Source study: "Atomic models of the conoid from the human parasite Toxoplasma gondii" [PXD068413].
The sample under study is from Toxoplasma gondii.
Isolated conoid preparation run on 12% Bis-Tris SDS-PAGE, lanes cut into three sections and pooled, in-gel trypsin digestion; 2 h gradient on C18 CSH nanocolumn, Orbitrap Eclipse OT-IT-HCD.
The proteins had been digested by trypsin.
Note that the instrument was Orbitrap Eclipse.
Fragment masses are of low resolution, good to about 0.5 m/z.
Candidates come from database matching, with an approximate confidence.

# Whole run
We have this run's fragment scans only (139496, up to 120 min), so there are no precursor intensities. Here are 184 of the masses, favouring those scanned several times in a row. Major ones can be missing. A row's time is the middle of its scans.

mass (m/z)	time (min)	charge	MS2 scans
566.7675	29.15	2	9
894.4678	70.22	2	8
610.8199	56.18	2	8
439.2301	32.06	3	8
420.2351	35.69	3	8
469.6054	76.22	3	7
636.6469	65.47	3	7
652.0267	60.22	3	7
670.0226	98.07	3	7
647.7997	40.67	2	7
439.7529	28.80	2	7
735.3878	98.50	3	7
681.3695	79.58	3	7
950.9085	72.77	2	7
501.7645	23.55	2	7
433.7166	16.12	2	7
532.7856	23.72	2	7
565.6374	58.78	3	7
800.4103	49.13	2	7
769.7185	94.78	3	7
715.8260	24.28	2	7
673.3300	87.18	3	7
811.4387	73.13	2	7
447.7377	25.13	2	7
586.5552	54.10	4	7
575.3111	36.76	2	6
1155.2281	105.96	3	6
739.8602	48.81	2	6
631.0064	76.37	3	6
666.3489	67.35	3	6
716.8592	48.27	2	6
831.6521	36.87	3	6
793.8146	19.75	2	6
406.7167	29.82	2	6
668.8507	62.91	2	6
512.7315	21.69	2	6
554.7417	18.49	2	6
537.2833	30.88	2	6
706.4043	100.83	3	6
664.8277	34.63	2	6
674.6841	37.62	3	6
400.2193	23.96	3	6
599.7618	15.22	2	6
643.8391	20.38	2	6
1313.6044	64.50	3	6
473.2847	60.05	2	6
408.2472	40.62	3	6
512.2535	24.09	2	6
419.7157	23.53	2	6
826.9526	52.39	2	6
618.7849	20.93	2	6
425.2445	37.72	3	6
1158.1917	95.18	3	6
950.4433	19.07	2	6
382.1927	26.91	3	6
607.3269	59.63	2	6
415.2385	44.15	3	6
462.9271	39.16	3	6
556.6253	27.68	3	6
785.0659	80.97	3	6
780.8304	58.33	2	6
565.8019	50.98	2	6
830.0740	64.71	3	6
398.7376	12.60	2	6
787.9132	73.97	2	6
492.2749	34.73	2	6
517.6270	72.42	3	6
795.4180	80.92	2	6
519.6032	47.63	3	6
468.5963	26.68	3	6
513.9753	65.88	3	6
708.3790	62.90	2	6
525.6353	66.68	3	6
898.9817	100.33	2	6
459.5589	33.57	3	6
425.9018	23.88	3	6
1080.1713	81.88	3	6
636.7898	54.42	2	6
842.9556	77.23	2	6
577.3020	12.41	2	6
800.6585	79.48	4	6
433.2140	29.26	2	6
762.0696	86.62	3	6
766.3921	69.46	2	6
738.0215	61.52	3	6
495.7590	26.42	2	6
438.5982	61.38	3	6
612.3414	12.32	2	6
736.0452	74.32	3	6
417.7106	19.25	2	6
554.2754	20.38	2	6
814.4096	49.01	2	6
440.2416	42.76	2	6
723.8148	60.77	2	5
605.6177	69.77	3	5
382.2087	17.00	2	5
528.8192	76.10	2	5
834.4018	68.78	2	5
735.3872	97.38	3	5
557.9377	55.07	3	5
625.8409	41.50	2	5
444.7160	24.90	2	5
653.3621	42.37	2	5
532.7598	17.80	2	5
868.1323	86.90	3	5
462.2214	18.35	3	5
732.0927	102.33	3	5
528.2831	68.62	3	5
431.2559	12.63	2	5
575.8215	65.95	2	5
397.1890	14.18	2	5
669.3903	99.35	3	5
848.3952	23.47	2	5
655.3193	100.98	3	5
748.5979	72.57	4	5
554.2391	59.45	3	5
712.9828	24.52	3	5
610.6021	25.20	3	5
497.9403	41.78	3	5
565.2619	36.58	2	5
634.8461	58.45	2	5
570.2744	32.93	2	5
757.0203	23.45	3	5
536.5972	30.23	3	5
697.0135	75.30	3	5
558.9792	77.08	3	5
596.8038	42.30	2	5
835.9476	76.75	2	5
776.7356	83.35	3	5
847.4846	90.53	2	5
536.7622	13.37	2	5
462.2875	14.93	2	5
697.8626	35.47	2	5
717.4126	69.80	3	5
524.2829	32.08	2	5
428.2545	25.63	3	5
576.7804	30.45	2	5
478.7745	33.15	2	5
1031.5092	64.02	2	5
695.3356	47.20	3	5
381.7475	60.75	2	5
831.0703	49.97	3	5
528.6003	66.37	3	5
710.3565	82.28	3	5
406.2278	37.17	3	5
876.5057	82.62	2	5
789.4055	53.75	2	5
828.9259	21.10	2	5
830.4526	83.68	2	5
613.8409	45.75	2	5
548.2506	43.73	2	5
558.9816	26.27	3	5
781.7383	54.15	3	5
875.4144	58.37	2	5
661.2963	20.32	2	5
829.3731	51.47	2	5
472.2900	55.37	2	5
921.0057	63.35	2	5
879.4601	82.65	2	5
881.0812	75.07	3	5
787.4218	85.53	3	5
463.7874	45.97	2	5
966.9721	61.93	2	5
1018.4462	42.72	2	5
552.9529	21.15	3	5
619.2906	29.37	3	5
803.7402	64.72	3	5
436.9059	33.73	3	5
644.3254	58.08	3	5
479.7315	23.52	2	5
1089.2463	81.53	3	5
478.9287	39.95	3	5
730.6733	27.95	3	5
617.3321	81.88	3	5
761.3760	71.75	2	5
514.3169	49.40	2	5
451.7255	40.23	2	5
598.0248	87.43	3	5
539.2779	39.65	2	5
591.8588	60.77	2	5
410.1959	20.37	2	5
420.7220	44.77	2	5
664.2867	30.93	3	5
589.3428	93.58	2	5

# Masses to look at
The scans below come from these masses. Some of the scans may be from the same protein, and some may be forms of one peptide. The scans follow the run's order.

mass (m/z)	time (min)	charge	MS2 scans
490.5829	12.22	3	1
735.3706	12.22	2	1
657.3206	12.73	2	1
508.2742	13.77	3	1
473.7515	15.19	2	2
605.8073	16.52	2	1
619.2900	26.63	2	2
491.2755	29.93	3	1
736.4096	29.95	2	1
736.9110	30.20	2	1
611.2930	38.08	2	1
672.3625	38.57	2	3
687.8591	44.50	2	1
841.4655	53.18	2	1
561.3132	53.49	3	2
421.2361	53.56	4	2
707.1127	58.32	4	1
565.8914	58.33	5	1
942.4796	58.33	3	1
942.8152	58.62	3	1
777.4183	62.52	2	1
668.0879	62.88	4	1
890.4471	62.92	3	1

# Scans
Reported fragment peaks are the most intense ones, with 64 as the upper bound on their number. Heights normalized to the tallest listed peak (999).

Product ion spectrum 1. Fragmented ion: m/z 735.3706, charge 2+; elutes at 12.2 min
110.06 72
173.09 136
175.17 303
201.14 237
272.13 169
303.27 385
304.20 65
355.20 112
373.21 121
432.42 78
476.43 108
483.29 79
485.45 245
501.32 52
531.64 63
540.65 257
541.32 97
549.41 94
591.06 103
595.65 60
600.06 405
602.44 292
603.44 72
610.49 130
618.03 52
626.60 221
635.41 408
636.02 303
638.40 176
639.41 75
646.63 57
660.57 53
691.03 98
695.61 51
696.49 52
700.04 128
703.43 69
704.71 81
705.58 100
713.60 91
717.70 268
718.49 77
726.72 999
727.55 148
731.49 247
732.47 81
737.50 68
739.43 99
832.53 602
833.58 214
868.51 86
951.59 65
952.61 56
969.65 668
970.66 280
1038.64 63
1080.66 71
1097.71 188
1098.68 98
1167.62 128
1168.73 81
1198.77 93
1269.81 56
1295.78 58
Peptide call: AEATQHTEGLEKR
Conf.: high
Peak labels: 726.72 (precursor-H2O++) | 969.65 (y8) | 832.53 (y7) | 635.41 (y11++) | 600.06 (y10++) | 303.27 (y2) | 175.17 (y1) | 602.44 (y5) | 970.66 (y8 isotope) | 731.49 (y6) | 485.45 (y8++) | 201.14 (b2) | 626.60 (y11-H2O++) | 833.58 (y7 isotope) | 1097.71 (y9) | 638.40 (b6) | 272.13 (b3) | 173.09 (a2) | 1167.62 (b11) | 700.04 (y12++) | 373.21 (b4) | 355.20 (b4-H2O) | 476.43 (y8-H2O++) | 591.06 (y10-H2O++) | 739.43 (b7) | 1098.68 (y9 isotope) | 691.03 (y12-H2O++) | 549.41 (y9++) | 1198.77 (y10) | 868.51 (b8) | 732.47 (y6 isotope) | 1168.73 (b11 isotope) | 483.29 (b5-H2O) | 432.42 (y3) | 639.41 (b6 isotope) | 603.44 (y5 isotope) | 110.06 (immonium H) | 1080.66 (y9-NH3) | 951.59 (y8-H2O) | 1038.64 (b10) | 1295.78 (b12) | 1269.81 (y11) | 501.32 (b5)

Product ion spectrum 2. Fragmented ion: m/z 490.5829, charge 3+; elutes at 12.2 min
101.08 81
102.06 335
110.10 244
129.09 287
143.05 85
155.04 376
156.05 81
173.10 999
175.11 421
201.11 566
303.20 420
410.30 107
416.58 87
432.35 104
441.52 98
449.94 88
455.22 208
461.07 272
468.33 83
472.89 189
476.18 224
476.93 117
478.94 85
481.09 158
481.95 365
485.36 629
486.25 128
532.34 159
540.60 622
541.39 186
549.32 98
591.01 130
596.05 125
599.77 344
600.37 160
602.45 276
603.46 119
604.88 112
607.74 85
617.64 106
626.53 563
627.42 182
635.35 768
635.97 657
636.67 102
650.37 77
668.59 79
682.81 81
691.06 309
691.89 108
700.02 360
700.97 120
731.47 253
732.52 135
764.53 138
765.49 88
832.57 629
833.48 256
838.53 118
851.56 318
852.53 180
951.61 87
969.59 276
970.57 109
Same neutral mass as scan 1, in a different charge state and at about the same time. The peaks in common include scan 1's y6, y7, y8, y8++, y9++, y10++, y11++ and y12++.
Peptide call: AEATQHTEGLEKR
Conf.: high
Peak labels: 173.10 (a2) | 635.35 (y11++) | 485.36 (y8++) | 832.57 (y7) | 201.11 (b2) | 175.11 (y1) | 303.20 (y2) | 700.02 (y12++) | 599.77 (y10++) | 602.45 (y5) | 969.59 (y8) | 833.48 (y7 isotope) | 731.47 (y6) | 110.10 (immonium H) | 732.52 (y6 isotope) | 603.46 (y5 isotope) | 970.57 (y8 isotope) | 432.35 (y3) | 549.32 (y9++) | 951.61 (y8-H2O)

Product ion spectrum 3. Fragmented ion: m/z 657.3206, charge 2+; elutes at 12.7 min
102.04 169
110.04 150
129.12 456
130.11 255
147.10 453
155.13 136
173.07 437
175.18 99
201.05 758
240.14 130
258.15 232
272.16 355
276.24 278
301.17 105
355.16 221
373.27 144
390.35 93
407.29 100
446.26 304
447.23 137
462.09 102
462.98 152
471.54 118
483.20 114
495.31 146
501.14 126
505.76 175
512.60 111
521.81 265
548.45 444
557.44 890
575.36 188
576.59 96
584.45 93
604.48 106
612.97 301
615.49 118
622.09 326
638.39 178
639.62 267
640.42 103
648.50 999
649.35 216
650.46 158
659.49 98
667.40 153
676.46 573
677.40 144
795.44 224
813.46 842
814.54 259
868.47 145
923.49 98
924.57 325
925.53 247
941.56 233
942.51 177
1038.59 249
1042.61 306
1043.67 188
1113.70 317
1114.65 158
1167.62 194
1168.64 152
Compared with scan 1, this peptide measures about 156.10 Da lighter. The peaks in common include scan 1's b2, b3, b4, b6, b8, b10 and b11. Moved by the same mass: that scan's y2 to 147.10 (y1 here), y3 to 276.24 (y2 here), y5 to 446.26 (y4 here), y6 to 575.36 (y5 here), y7 to 676.46 (y6 here).
Peptide call: AEATQHTEGLEK
Conf.: high
Peak labels: 648.50 (precursor-H2O++) | 557.44 (y10++) | 813.46 (y7) | 201.05 (b2) | 676.46 (y6) | 129.12 (y1-H2O) | 147.10 (y1) | 173.07 (a2) | 272.16 (b3) | 622.09 (y11++) | 924.57 (y8-NH3) | 1113.70 (y10) | 1042.61 (y9) | 446.26 (y4) | 276.24 (y2) | 521.81 (y9++) | 814.54 (y7 isotope) | 1038.59 (b10) | 941.56 (y8) | 795.44 (y7-H2O) | 355.16 (b4-H2O) | 1167.62 (b11) | 1043.67 (y9 isotope) | 575.36 (y5) | 638.39 (b6) | 942.51 (y8 isotope) | 1114.65 (y10 isotope) | 1168.64 (b11 isotope) | 110.04 (immonium H) | 868.47 (b8) | 677.40 (y6 isotope) | 373.27 (b4) | 471.54 (y8++) | 483.20 (b5-H2O) | 407.29 (y7++) | 923.49 (y8-H2O) | 584.45 (b11++)

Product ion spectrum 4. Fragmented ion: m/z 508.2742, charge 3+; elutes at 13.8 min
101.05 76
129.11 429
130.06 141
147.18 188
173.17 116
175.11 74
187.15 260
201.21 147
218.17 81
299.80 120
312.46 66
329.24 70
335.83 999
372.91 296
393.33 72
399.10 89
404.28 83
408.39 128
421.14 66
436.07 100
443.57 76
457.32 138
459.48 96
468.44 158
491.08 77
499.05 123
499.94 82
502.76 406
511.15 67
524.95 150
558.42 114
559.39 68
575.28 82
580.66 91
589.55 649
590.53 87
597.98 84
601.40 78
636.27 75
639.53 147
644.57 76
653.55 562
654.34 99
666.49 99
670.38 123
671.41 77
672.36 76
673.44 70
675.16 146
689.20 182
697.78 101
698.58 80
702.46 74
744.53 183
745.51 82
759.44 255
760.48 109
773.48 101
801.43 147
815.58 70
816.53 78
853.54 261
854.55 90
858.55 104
Peptide call: RRELDHQLEQAK
Conf.: fairly high
Peak labels: 335.83 (b5++) | 589.55 (b9++) | 653.55 (b10++) | 129.11 (a1 or y1-H2O) | 502.76 (precursor-H2O+++) | 853.54 (y7) | 147.18 (y1) | 689.20 (b11++) | 468.44 (b7++) | 524.95 (b8++) | 201.21 (y2-NH3) | 457.32 (y4-H2O) | 670.38 (b5) | 854.55 (y7 isotope) | 404.28 (b6++ or y10+++) | 218.17 (y2) | 644.57 (b10-H2O++) | 329.24 (y3-NH3)

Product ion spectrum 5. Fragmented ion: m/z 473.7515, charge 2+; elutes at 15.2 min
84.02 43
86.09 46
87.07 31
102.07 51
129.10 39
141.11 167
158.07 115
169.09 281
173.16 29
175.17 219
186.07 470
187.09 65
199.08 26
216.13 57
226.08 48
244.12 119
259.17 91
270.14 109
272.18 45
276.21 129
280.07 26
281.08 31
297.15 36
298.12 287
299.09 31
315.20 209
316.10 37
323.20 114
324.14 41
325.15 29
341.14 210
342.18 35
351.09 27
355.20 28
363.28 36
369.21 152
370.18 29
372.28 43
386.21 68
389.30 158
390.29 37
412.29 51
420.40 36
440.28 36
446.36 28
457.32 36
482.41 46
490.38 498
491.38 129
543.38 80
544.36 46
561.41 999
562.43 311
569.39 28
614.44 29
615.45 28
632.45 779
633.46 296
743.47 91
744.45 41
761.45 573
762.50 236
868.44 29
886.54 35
Peptide call: ANEAATLTR
Conf.: high
Peak labels: 561.41 (y5) | 632.45 (y6) | 761.45 (y7) | 490.38 (y4) | 186.07 (b2) | 562.43 (y5 isotope) | 633.46 (y6 isotope) | 298.12 (b3-NH3) | 169.09 (b2-NH3) | 762.50 (y7 isotope) | 175.17 (y1) | 315.20 (b3) | 389.30 (y3) | 369.21 (b4-NH3) | 276.21 (y2) | 491.38 (y4 isotope) | 158.07 (a2 or y1-NH3) | 743.47 (y7-H2O) | 259.17 (y2-NH3) | 543.38 (y5-H2O) | 386.21 (b4) | 86.09 (immonium L/I) | 390.29 (y3 isotope) | 297.15 (b3-H2O) | 457.32 (b5) | 440.28 (b5-NH3) | 614.44 (y6-H2O) | 370.18 (b4-NH3 isotope)

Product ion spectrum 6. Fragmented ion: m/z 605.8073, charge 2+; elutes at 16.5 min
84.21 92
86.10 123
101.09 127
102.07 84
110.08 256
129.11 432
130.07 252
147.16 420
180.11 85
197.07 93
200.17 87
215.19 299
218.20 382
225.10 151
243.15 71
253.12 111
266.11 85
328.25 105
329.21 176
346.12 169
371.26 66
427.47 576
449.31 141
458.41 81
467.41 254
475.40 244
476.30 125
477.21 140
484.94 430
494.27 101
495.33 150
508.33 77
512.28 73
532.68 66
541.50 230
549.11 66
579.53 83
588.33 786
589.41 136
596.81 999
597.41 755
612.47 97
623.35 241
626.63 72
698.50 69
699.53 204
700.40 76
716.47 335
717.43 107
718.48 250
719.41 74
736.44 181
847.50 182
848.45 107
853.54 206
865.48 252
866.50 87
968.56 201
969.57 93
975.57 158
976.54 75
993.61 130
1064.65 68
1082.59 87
Compared with scan 4, the neutral mass is about 312.20 Da lighter. The peaks in common include scan 4's y1, y2 and y7.
Peptide call: ELDHQLEQAK
Conf.: high
Peak labels: 596.81 (precursor-H2O++) | 588.33 (y5) | 427.47 (y7++) | 129.11 (y1-H2O) | 484.94 (y8++) | 147.16 (y1) | 218.20 (y2) | 716.47 (y6) | 215.19 (a2) | 110.08 (immonium H) | 865.48 (b7) | 718.48 (b6-H2O) | 475.40 (y4) | 623.35 (b5) | 541.50 (y9++) | 853.54 (y7) | 968.56 (y8) | 847.50 (b7-H2O) | 736.44 (b6) | 329.21 (y3-NH3) | 975.57 (b8-H2O) | 225.10 (b2-H2O) | 495.33 (b4) | 477.21 (b4-H2O) | 589.41 (y5 isotope) | 993.61 (b8) | 86.10 (immonium L/I) | 717.43 (y6 isotope) | 328.25 (y3-H2O) | 969.57 (y8 isotope) | 866.50 (b7 isotope) | 200.17 (y2-H2O) | 243.15 (b2) | 698.50 (y6-H2O)

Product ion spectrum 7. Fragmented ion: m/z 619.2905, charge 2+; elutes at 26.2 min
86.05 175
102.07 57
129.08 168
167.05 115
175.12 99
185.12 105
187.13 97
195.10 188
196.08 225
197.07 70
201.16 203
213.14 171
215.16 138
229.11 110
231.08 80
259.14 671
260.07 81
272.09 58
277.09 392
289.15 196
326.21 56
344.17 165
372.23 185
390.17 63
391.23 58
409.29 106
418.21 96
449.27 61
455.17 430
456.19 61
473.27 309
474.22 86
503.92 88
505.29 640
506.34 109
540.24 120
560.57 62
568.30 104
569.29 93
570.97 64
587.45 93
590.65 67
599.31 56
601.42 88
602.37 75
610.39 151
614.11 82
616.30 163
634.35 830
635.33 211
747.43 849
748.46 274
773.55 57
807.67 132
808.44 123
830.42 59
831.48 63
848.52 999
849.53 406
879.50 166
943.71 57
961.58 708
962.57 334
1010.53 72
Peptide call: EM(ox)LTLESENR
Conf.: high
Peak labels: 848.52 (y7) | 747.43 (y6) | 634.35 (y5) | 961.58 (y8) | 259.14 (b2-H2O) | 505.29 (y4) | 849.53 (y7 isotope) | 277.09 (b2) | 962.57 (y8 isotope) | 473.27 (b4-H2O) | 748.46 (y6 isotope) | 635.33 (y5 isotope) | 289.15 (y2) | 372.23 (b3-H2O) | 86.05 (immonium L/I) | 616.30 (y5-H2O) | 610.39 (precursor-H2O++) | 506.34 (y4 isotope) | 175.12 (y1) | 418.21 (y3) | 474.22 (b4-H2O isotope) | 831.48 (y7-NH3) | 390.17 (b3) | 830.42 (y7-H2O) | 102.07 (a1)

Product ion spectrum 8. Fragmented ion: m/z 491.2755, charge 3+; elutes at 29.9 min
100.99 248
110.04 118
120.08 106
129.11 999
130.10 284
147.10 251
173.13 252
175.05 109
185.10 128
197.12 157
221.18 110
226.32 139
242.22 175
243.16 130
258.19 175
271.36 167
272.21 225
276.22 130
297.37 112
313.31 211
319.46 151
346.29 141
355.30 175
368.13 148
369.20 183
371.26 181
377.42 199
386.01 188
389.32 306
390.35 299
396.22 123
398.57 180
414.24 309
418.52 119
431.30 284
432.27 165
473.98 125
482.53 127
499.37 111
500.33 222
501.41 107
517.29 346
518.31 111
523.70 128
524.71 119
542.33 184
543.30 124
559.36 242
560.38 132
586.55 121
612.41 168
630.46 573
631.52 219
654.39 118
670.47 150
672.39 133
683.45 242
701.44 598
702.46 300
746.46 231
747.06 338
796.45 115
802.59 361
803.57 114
Peptide call: KIGDQQTALQLEK
Conf.: high
Peak labels: 129.11 (y1-H2O) | 701.44 (y6) | 630.46 (y5) | 802.59 (y7) | 517.29 (y4) | 414.24 (b4) | 389.32 (y3) | 702.46 (y6 isotope) | 147.10 (y1) | 500.33 (y4-NH3) | 631.52 (y5 isotope) | 542.33 (b5 or b10++) | 371.26 (y3-H2O) | 242.22 (b2) | 258.19 (y2-H2O) | 612.41 (y5-H2O) | 670.47 (b6) | 672.39 (y12++) | 276.22 (y2) | 396.22 (b4-H2O) | 803.57 (y7 isotope) | 518.31 (y4 isotope)

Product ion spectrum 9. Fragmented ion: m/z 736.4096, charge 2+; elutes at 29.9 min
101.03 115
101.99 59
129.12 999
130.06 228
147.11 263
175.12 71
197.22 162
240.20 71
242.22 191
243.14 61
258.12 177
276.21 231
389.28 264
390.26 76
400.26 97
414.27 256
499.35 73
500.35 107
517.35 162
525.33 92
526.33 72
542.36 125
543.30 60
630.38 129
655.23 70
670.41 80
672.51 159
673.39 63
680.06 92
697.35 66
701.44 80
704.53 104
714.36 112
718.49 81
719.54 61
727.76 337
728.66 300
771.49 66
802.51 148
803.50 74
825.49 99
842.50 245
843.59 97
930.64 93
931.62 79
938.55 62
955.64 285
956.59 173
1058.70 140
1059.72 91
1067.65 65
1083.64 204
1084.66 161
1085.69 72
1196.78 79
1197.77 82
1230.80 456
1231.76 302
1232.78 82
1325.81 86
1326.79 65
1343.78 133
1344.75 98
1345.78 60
Same neutral mass as scan 8, in a different charge state and at about the same time. Recurring here: scan 8's y1, y2, y3, y4, y5, y6, y7 and y12++.
Peptide call: KIGDQQTALQLEK
Conf.: high
Peak labels: 129.12 (y1-H2O) | 1230.80 (y11) | 727.76 (precursor-H2O++) | 1231.76 (y11 isotope) | 955.64 (b9) | 389.28 (y3) | 147.11 (y1) | 414.27 (b4) | 842.50 (b8) | 276.21 (y2) | 1083.64 (b10) | 242.22 (b2) | 258.12 (y2-H2O) | 956.59 (b9 isotope) | 517.35 (y4) | 1084.66 (b10 isotope) | 672.51 (y12++) | 802.51 (y7) | 1058.70 (y9) | 1343.78 (y12) | 630.38 (y5) | 542.36 (b5) | 101.03 (a1) | 500.35 (y4-NH3) | 825.49 (b8-NH3) | 1344.75 (y12 isotope) | 843.59 (b8 isotope) | 930.64 (y8) | 525.33 (b5-NH3) | 1059.72 (y9 isotope) | 1325.81 (b12) | 701.44 (y6) | 670.41 (b6) | 1196.78 (b11) | 390.26 (y3 isotope) | 803.50 (y7 isotope) | 499.35 (y4-H2O) | 771.49 (b7) | 938.55 (b9-NH3) | 543.30 (b5 isotope)

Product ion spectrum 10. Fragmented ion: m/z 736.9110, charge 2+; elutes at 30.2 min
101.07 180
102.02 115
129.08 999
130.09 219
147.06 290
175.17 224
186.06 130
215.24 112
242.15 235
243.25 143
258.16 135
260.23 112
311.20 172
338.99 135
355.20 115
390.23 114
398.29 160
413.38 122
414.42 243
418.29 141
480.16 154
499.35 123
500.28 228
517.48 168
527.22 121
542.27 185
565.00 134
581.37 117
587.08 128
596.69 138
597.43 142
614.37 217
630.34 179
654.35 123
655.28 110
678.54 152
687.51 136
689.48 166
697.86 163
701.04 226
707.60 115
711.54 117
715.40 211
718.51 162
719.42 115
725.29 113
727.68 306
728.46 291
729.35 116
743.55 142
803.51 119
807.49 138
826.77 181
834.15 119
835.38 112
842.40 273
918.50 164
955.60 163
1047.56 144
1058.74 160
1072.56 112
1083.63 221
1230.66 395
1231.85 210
Peptide call: KIGDQQTALQLEK as its M+1 isotope
Conf.: high
Peak labels: 129.08 (y1-H2O) | 1230.66 (y11) | 727.68 (precursor-H2O++) | 147.06 (y1) | 842.40 (b8) | 242.15 (b2) | 500.28 (y4-NH3) | 1083.63 (b10) | 1231.85 (y11 isotope) | 542.27 (b5) | 101.07 (a1) | 630.34 (y5) | 955.60 (b9) | 258.16 (y2-H2O)

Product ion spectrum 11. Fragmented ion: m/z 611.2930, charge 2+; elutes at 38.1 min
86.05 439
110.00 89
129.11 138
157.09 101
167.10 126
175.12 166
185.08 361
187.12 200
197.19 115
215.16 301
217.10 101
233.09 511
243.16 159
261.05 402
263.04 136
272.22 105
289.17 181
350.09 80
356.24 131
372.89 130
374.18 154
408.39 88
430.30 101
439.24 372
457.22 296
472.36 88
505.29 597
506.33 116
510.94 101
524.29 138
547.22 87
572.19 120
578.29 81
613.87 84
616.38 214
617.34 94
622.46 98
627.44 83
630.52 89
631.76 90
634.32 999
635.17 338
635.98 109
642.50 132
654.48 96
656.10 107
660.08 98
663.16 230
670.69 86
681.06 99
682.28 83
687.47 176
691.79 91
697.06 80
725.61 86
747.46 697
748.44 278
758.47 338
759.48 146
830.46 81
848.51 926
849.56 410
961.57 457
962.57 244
Compared with scan 7, this peptide measures about 15.99 Da lighter. Shared peaks include that scan's y1, y2, y4, y5, y6, y7 and y8. Shifted by that mass: scan 7's b2 to 261.05, b3 to 374.18.
Peptide call: EMLTLESENR
Conf.: high
Peak labels: 634.32 (y5) | 848.51 (y7) | 747.46 (y6) | 505.29 (y4) | 233.09 (a2) | 961.57 (y8) | 86.05 (immonium L/I) | 849.56 (y7 isotope) | 261.05 (b2) | 635.17 (y5 isotope) | 457.22 (b4-H2O) | 748.44 (y6 isotope) | 962.57 (y8 isotope) | 289.17 (y2) | 175.12 (y1) | 243.16 (b2-H2O) | 374.18 (b3) | 356.24 (b3-H2O) | 506.33 (y4 isotope) | 272.22 (y2-NH3) | 157.09 (y1-H2O) | 830.46 (y7-H2O)

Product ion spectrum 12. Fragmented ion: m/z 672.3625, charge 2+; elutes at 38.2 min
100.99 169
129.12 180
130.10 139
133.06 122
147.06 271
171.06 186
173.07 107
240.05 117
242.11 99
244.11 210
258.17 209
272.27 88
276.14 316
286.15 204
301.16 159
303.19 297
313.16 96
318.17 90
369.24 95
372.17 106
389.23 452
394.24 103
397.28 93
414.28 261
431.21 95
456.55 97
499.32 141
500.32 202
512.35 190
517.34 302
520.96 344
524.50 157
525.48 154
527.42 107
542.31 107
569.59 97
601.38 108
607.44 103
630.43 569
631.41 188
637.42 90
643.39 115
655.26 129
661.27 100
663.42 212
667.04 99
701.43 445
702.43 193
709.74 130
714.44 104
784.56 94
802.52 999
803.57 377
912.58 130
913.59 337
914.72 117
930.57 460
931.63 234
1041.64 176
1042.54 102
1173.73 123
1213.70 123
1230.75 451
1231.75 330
Relative to scan 9, this peptide measures about 128.09 Da lighter. Recurring here: scan 9's y2, y3, y4, y5, y6, y7, y8 and y11. Shifted by that mass: scan 9's b4 to 286.15 (b3 here), b5 to 414.28 (b4 here), b6 to 542.31 (b5 here), b7 to 643.39 (b6 here), b8 to 714.44 (b7 here).
Peptide call: IGDQQTALQLEK
Conf.: high
Peak labels: 802.52 (y7) | 630.43 (y5) | 930.57 (y8) | 389.23 (y3) | 1230.75 (y11) | 701.43 (y6) | 803.57 (y7 isotope) | 520.96 (y9-H2O++) | 1231.75 (y11 isotope) | 276.14 (y2) | 517.34 (y4) | 147.06 (y1) | 414.28 (b4) | 931.63 (y8 isotope) | 663.42 (precursor-H2O++) | 258.17 (a3 or y2-H2O) | 286.15 (b3) | 500.32 (y4-NH3) | 702.43 (y6 isotope) | 631.41 (y5 isotope) | 171.06 (b2) | 129.12 (y1-H2O) | 499.32 (y4-H2O) | 912.58 (y8-H2O) | 1173.73 (y10) | 643.39 (b6) | 542.31 (b5) | 714.44 (b7) | 397.28 (b4-NH3)

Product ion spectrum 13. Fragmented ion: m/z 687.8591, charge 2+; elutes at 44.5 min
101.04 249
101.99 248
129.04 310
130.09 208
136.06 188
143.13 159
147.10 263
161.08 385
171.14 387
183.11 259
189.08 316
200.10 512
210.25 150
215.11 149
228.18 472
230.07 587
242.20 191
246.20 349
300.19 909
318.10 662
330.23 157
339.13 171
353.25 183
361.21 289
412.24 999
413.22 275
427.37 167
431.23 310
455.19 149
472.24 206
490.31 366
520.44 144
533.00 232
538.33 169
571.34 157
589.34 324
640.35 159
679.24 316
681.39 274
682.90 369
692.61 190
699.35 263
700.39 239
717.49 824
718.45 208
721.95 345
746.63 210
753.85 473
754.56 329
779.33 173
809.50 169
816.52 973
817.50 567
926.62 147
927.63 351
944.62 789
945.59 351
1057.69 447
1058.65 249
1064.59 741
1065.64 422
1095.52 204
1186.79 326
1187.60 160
Peptide call: TSELQVQVEDVK
Conf.: high
Peak labels: 816.52 (y7) | 300.19 (b3-H2O) | 717.49 (y6) | 944.62 (y8) | 318.10 (b3) | 817.50 (y7 isotope) | 228.18 (y2-H2O) | 1057.69 (y9) | 171.14 (b2-H2O) | 161.08 (a2) | 490.31 (y4) | 945.59 (y8 isotope) | 246.20 (y2) | 1186.79 (y10) | 589.34 (y5) | 189.08 (b2) | 679.24 (precursor-H2O++) | 431.23 (b4) | 361.21 (y3) | 147.10 (y1) | 699.35 (y6-H2O) | 1058.65 (y9 isotope) | 718.45 (y6 isotope) | 1187.60 (y10 isotope) | 640.35 (b6-H2O) | 571.34 (y5-H2O) | 926.62 (y8-H2O) | 520.44 (y9-H2O++)

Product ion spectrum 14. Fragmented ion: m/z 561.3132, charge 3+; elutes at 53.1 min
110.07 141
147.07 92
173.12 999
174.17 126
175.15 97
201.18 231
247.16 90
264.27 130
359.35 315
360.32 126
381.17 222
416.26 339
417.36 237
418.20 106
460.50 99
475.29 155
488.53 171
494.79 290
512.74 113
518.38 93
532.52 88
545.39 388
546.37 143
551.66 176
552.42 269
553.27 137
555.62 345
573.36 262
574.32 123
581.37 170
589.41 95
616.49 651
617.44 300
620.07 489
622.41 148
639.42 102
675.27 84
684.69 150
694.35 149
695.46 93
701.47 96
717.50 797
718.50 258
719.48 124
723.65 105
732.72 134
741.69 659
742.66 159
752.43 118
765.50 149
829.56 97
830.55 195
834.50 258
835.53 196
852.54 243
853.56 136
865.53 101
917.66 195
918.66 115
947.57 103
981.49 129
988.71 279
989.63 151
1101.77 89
Peptide call: SLNEHIASLTAELRK
Conf.: high
Peak labels: 173.12 (a2) | 717.50 (y6) | 741.69 (y13++) | 616.49 (y5) | 620.07 (y11++) | 545.39 (y4) | 555.62 (precursor-H2O+++) | 416.26 (y3 or y7++) | 359.35 (y6++) | 617.44 (y5 isotope) | 494.79 (y9++ or y13+++) | 988.71 (y9) | 718.50 (y6 isotope) | 834.50 (b8-H2O) | 852.54 (b8) | 201.18 (b2) | 917.66 (y8) | 830.55 (y7) | 551.66 (y10++) | 581.37 (b5) | 989.63 (y9 isotope) | 684.69 (y12++) | 765.50 (b7) | 694.35 (b6) | 546.37 (y4 isotope) | 110.07 (immonium H) | 853.56 (b8 isotope) | 918.66 (y8 isotope) | 947.57 (b9-H2O) | 147.07 (y1) | 1101.77 (y10)

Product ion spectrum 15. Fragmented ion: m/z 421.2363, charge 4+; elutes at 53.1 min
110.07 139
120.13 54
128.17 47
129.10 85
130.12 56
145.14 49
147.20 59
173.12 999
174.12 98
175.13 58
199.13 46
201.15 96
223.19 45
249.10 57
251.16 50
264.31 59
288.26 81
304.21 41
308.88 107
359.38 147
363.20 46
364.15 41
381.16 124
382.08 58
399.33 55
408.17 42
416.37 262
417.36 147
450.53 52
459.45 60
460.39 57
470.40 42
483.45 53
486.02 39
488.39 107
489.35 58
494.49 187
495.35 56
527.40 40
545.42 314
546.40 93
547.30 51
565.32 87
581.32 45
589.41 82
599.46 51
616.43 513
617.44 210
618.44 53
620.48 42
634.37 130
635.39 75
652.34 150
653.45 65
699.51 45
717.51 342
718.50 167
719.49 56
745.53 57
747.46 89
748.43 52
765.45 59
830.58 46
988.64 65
Same neutral mass as scan 14, in a different charge state and at about the same time. Recurring here: scan 14's b7, y1, y4, y5, y6, y6++, y7 and y9.
Peptide call: SLNEHIASLTAELRK
Conf.: high
Peak labels: 173.12 (a2) | 616.43 (y5) | 717.51 (y6) | 545.42 (y4) | 416.37 (y3) | 617.44 (y5 isotope) | 718.50 (y6 isotope) | 359.38 (y6++) | 110.07 (immonium H) | 308.88 (y5++) | 201.15 (b2) | 546.40 (y4 isotope) | 747.46 (b7-H2O) | 129.10 (y1-H2O) | 988.64 (y9) | 459.45 (y8++) | 765.45 (b7) | 147.20 (y1) | 399.33 (y3-NH3) | 483.45 (b9++) | 599.46 (y5-NH3) | 830.58 (y7) | 699.51 (y6-H2O) | 581.32 (b5) | 527.40 (y4-H2O)

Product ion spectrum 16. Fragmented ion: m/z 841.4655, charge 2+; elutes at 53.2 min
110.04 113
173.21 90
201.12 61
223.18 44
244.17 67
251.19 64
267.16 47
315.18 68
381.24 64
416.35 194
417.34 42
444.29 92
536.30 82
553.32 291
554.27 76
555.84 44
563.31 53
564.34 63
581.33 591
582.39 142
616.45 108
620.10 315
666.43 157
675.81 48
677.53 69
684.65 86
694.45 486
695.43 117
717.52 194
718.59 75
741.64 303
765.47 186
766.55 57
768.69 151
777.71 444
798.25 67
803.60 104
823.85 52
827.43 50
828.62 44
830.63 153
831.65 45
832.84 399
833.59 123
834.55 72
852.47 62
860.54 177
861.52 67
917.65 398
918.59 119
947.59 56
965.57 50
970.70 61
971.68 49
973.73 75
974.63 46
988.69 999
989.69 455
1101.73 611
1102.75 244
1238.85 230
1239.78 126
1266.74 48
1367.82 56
Same neutral mass as scan 15, in a different charge state and at about the same time. Shared peaks include that scan's b2, b5, b7, y5, y6, y7 and y9.
Peptide call: SLNEHIASLTAELRK
Conf.: high
Peak labels: 988.69 (y9) | 1101.73 (y10) | 581.33 (b5) | 694.45 (b6) | 989.69 (y9 isotope) | 832.84 (precursor-H2O++) | 917.65 (y8) | 620.10 (y11++) | 741.64 (y13++) | 553.32 (a5) | 1102.75 (y10 isotope) | 1238.85 (y11) | 416.35 (y3 or a4) | 717.52 (y6) | 765.47 (b7) | 666.43 (a6) | 830.63 (y7) | 768.69 (b14++) | 582.39 (b5 isotope) | 1239.78 (y11 isotope) | 918.59 (y8 isotope) | 695.43 (b6 isotope) | 110.04 (immonium H) | 616.45 (y5) | 444.29 (b4) | 173.21 (a2) | 684.65 (y12++) | 718.59 (y6 isotope) | 677.53 (b6-NH3) | 315.18 (b3) | 798.25 (y14++) | 564.34 (b5-NH3) | 852.47 (b8) | 970.70 (y9-H2O) | 201.12 (b2) | 766.55 (b7 isotope) | 947.59 (b9-H2O) | 1367.82 (y12) | 563.31 (b5-H2O) | 965.57 (b9) | 1266.74 (b12) | 831.65 (y7 isotope)

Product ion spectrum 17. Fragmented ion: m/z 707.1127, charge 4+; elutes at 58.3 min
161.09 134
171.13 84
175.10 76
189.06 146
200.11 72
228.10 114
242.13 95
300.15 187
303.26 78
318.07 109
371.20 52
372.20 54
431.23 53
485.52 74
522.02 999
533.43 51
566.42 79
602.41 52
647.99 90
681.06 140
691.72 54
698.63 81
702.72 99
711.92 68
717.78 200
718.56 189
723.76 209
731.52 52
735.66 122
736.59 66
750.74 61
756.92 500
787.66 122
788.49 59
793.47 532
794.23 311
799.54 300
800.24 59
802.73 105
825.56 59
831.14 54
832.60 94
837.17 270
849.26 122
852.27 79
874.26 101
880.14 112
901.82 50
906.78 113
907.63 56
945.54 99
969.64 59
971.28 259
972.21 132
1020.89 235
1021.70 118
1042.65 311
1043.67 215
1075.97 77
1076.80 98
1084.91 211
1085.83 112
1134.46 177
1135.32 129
Relative to scan 2, this peptide measures about 1355.69 Da heavier. Shared peaks include that scan's y1, y2, y5, y6, y7, y8 and y8++.
Peptide call: TSELQVQVEDVKAEATQHTEGLEKR
Conf.: high
Peak labels: 799.54 (y14++) | 837.17 (y22+++) | 971.28 (y17++) | 1020.89 (y18++) | 1084.91 (y19++) | 723.76 (y19+++) | 300.15 (b3-H2O) | 1134.46 (y20++) | 189.06 (b2) | 681.06 (y18+++) | 161.09 (a2) | 849.26 (y15++) | 735.66 (y13++) | 906.78 (y16++) | 880.14 (y23+++) | 318.07 (b3) | 702.72 (precursor-H2O++++) | 832.60 (y7) | 647.99 (y17+++) | 171.13 (b2-H2O) | 566.42 (y15+++) | 303.26 (y2) | 175.10 (y1) | 485.52 (y8++) | 969.64 (y8) | 431.23 (b4) | 602.41 (y5) | 731.52 (y6) | 533.43 (y14+++)

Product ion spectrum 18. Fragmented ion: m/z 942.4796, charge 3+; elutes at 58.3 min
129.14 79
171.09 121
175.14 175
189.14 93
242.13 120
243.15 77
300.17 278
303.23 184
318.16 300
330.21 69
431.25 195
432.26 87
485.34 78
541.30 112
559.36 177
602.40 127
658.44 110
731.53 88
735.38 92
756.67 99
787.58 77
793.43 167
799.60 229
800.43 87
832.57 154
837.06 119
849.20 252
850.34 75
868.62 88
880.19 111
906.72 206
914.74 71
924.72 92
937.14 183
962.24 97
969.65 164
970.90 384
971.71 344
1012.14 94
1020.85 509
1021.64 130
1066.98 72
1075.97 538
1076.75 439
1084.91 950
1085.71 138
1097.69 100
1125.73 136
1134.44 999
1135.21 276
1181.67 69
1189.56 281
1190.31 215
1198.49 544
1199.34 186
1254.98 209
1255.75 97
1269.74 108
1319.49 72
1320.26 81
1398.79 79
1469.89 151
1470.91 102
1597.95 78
The same neutral mass as scan 17, at another charge and at about the same time. Shared peaks include scan 17's y15++, y16++, y17++, y18++, y19++, y20++, y22+++ and y23+++.
Peptide call: TSELQVQVEDVKAEATQHTEGLEKR
Conf.: high
Peak labels: 1134.44 (y20++) | 1084.91 (y19++) | 1198.49 (y21++ or y10) | 1020.85 (y18++) | 970.90 (y17++) | 318.16 (b3) | 300.17 (b3-H2O) | 849.20 (y15++) | 799.60 (y14++) | 1254.98 (y22++) | 906.72 (y16++) | 431.25 (b4) | 303.23 (y2) | 559.36 (b5) | 175.14 (y1) | 969.65 (y8) | 832.57 (y7) | 1469.89 (y13) | 602.40 (y5) | 171.09 (b2-H2O) | 837.06 (y22+++) | 541.30 (b5-H2O) | 880.19 (y23+++) | 658.44 (b6) | 1269.74 (y11) | 1470.91 (y13 isotope) | 1097.69 (y9) | 756.67 (y20+++) | 962.24 (y17-H2O++) | 189.14 (b2) | 735.38 (y13++) | 731.53 (y6) | 432.26 (y3) | 1398.79 (y12) | 1597.95 (y14) | 485.34 (y8++) | 1319.49 (y23++) | 1181.67 (y10-NH3)

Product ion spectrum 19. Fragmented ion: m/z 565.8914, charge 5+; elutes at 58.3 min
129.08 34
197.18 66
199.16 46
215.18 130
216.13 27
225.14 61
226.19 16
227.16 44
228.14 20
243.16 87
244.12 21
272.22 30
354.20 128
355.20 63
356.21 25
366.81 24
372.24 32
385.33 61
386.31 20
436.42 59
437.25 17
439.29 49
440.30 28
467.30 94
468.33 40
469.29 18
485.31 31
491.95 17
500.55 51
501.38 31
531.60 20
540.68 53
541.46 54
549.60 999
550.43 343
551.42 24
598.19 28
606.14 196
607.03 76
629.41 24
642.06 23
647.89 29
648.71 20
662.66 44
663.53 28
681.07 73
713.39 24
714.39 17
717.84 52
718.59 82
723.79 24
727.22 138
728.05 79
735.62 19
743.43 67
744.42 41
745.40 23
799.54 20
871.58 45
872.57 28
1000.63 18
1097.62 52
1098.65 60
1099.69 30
Peptide call: TSELQVQVEDVKAEATQHTEGLEKR
Conf.: fairly high
Peak labels: 549.60 (y9++) | 727.22 (y13-NH3++) | 467.30 (y12+++) | 1097.62 (y9) | 713.39 (y6-H2O)

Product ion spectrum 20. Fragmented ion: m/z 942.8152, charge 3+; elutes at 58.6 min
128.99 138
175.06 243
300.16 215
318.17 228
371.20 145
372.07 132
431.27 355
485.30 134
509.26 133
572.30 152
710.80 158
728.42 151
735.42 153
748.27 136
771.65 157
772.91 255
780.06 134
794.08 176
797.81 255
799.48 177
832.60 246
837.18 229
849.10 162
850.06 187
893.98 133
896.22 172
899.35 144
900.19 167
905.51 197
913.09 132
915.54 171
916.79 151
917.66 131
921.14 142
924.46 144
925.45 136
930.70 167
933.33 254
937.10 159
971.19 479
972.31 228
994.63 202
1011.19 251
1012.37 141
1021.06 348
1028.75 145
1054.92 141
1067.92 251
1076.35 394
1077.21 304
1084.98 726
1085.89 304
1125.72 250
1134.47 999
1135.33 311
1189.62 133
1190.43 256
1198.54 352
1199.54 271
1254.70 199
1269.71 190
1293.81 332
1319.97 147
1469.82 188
Peptide call: TSELQVQVEDVKAEATQHTEGLEKR as its M+1 isotope
Conf.: high
Peak labels: 1134.47 (y20++) | 1084.98 (y19++) | 971.19 (y17++) | 431.27 (b4) | 1198.54 (y10 or y21++) | 832.60 (y7) | 175.06 (y1) | 837.18 (y22+++) | 318.17 (b3) | 300.16 (b3-H2O) | 1254.70 (y22++) | 1269.71 (y11) | 1469.82 (y13) | 799.48 (y14++ or y21+++) | 849.10 (y15++) | 735.42 (y13++)

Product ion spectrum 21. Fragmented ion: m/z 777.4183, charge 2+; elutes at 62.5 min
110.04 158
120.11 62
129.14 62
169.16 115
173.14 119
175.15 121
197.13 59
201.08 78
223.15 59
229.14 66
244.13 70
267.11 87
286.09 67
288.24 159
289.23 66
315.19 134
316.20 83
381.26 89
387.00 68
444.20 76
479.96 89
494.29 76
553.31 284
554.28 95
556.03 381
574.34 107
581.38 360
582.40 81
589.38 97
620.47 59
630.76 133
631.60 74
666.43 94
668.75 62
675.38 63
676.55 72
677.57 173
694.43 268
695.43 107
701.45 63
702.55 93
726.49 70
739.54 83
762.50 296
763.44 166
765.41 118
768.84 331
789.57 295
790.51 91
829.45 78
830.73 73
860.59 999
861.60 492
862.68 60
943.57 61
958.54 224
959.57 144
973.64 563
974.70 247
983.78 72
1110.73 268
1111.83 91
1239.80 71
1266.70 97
Against scan 15, the neutral mass is about 128.09 Da lighter. Shared peaks include that scan's b2, b5 and b7. Shifted by that mass: scan 15's y3 to 288.24 (y2 here), y6 to 589.38 (y5 here), y7 to 702.55 (y6 here), y9 to 860.59 (y8 here).
Peptide call: SLNEHIASLTAELR
Conf.: high
Peak labels: 860.59 (y8) | 973.64 (y9) | 861.60 (y8 isotope) | 556.03 (y10++) | 581.38 (b5) | 768.84 (precursor-H2O++) | 789.57 (y7) | 553.31 (a5) | 1110.73 (y10) | 694.43 (b6) | 974.70 (y9 isotope) | 677.57 (y12++) | 288.24 (y2) | 110.04 (immonium H) | 315.19 (b3) | 175.15 (y1) | 173.14 (a2) | 765.41 (b7) | 695.43 (b6 isotope) | 589.38 (y5) | 1266.70 (b12) | 666.43 (a6) | 702.55 (y6) | 1111.83 (y10 isotope) | 790.51 (y7 isotope) | 582.40 (b5 isotope) | 201.08 (b2) | 444.20 (b4) | 676.55 (b6-H2O) | 1239.80 (y11) | 620.47 (y11++)

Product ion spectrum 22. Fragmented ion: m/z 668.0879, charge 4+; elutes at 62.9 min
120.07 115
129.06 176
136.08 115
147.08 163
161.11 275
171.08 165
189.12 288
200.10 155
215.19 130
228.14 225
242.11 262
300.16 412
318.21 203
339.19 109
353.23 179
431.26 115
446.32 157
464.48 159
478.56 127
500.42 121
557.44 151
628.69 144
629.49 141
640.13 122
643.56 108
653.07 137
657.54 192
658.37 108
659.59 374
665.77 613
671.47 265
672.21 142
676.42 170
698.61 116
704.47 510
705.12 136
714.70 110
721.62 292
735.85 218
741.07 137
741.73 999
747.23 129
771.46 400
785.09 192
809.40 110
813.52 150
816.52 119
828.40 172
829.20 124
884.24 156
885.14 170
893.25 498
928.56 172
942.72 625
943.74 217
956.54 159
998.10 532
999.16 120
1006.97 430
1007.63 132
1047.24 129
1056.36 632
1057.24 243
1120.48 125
Relative to scan 18, this peptide measures about 156.09 Da lighter. Shared peaks include that scan's b2, b3 and b4. Shifted by that mass, divided by the ion's charge: scan 18's y2 to 147.08 (y1 here), y5 to 446.32 (y4 here), y7 to 676.42 (y6 here), y8 to 813.52 (y7 here), y13++ to 657.54 (y12++ here).
Peptide call: TSELQVQVEDVKAEATQHTEGLEK
Conf.: high
Peak labels: 1056.36 (y19++) | 942.72 (y17++) | 704.47 (y19+++) | 893.25 (y16++) | 1006.97 (y18++) | 300.16 (b3-H2O) | 721.62 (y13++) | 189.12 (b2) | 161.11 (a2) | 318.21 (b3) | 657.54 (y12++) | 129.06 (y1-H2O) | 828.40 (y15++) | 676.42 (y6) | 171.08 (b2-H2O) | 147.08 (y1) | 446.32 (y4) | 557.44 (y10++ or y5-H2O) | 813.52 (y7) | 747.23 (y20+++) | 1120.48 (y20++) | 431.26 (b4) | 714.70 (b13++)

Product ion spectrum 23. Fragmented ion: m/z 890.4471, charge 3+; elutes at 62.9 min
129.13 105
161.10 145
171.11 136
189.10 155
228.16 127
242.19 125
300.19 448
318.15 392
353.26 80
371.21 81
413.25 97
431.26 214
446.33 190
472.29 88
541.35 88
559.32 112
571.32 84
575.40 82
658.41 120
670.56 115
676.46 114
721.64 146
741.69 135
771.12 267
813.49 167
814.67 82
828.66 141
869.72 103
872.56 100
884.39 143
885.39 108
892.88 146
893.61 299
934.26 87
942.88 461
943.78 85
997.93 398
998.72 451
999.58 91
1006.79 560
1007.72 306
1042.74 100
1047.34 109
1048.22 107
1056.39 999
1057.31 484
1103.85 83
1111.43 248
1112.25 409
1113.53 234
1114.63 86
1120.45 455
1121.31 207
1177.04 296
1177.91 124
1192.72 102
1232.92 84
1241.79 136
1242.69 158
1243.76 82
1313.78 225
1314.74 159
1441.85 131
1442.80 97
Same neutral mass as scan 22, at another charge and at about the same time. Shared peaks include scan 22's y7, y13++, y15++, y16++, y17++, y18++, y19++ and y20++.
Peptide call: TSELQVQVEDVKAEATQHTEGLEK
Conf.: high
Peak labels: 1056.39 (y19++) | 1006.79 (y18++) | 942.88 (y17++) | 1120.45 (y20++) | 300.19 (b3-H2O) | 997.93 (b18++) | 318.15 (b3) | 1177.04 (y21++) | 771.12 (y14++) | 1113.53 (y10) | 1313.78 (y12) | 431.26 (b4) | 446.33 (y4) | 813.49 (y7) | 1314.74 (y12 isotope) | 1242.69 (y11) | 189.10 (b2) | 721.64 (y13++) | 892.88 (y16++) | 161.10 (a2) | 828.66 (y15++) | 171.11 (b2-H2O) | 1441.85 (y13) | 658.41 (b6) | 676.46 (y6) | 559.32 (b5) | 129.13 (y1-H2O) | 413.25 (b4-H2O) | 1442.80 (y13 isotope) | 541.35 (b5-H2O) | 1114.63 (y10 isotope) | 575.40 (y5) | 1243.76 (y11 isotope)

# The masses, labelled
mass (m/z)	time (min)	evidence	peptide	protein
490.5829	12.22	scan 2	AEATQHTEGLEKR	Uncharacterized protein (A0A7J6KA61)
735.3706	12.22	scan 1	AEATQHTEGLEKR	Uncharacterized protein (A0A7J6KA61)
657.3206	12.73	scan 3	AEATQHTEGLEK	Uncharacterized protein (A0A7J6KA61)
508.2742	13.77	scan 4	RRELDHQLEQAK	Uncharacterized protein (A0A7J6KA61)
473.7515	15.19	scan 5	ANEAATLTR	Uncharacterized protein (A0A7J6KA61)
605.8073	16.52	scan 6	ELDHQLEQAK	Uncharacterized protein (A0A7J6KA61)
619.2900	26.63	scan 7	EM(ox)LTLESENR	Uncharacterized protein (A0A7J6KA61)
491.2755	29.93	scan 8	KIGDQQTALQLEK	Uncharacterized protein (A0A7J6KA61)
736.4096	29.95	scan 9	KIGDQQTALQLEK	Uncharacterized protein (A0A7J6KA61)
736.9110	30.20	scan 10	KIGDQQTALQLEK as its M+1 isotope	Uncharacterized protein (A0A7J6KA61)
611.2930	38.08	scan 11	EMLTLESENR	Uncharacterized protein (A0A7J6KA61)
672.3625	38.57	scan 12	IGDQQTALQLEK	Uncharacterized protein (A0A7J6KA61)
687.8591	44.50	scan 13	TSELQVQVEDVK	Uncharacterized protein (A0A7J6KA61)
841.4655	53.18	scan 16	SLNEHIASLTAELRK	Uncharacterized protein (A0A7J6KA61)
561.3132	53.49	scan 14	SLNEHIASLTAELRK	Uncharacterized protein (A0A7J6KA61)
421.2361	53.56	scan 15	SLNEHIASLTAELRK	Uncharacterized protein (A0A7J6KA61)
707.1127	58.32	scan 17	TSELQVQVEDVKAEATQHTEGLEKR	Uncharacterized protein (A0A7J6KA61)
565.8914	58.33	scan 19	TSELQVQVEDVKAEATQHTEGLEKR	Uncharacterized protein (A0A7J6KA61)
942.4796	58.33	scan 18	TSELQVQVEDVKAEATQHTEGLEKR	Uncharacterized protein (A0A7J6KA61)
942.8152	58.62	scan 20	TSELQVQVEDVKAEATQHTEGLEKR as its M+1 isotope	Uncharacterized protein (A0A7J6KA61)
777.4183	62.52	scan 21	SLNEHIASLTAELR	Uncharacterized protein (A0A7J6KA61)
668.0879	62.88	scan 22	TSELQVQVEDVKAEATQHTEGLEK	Uncharacterized protein (A0A7J6KA61)
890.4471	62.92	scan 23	TSELQVQVEDVKAEATQHTEGLEK	Uncharacterized protein (A0A7J6KA61)

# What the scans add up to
- Scans 1, 2, 3, 4, 5, 6, 7, 8, 9, 10, 11, 12, 13, 14, 15, 16, 17, 18, 19, 20, 21, 22 and 23: 13 peptides of Uncharacterized protein (TGRH88_031650, A0A7J6KA61). These scans cover residues 616-661, 683-694 and 722-746 of its 1232 residues.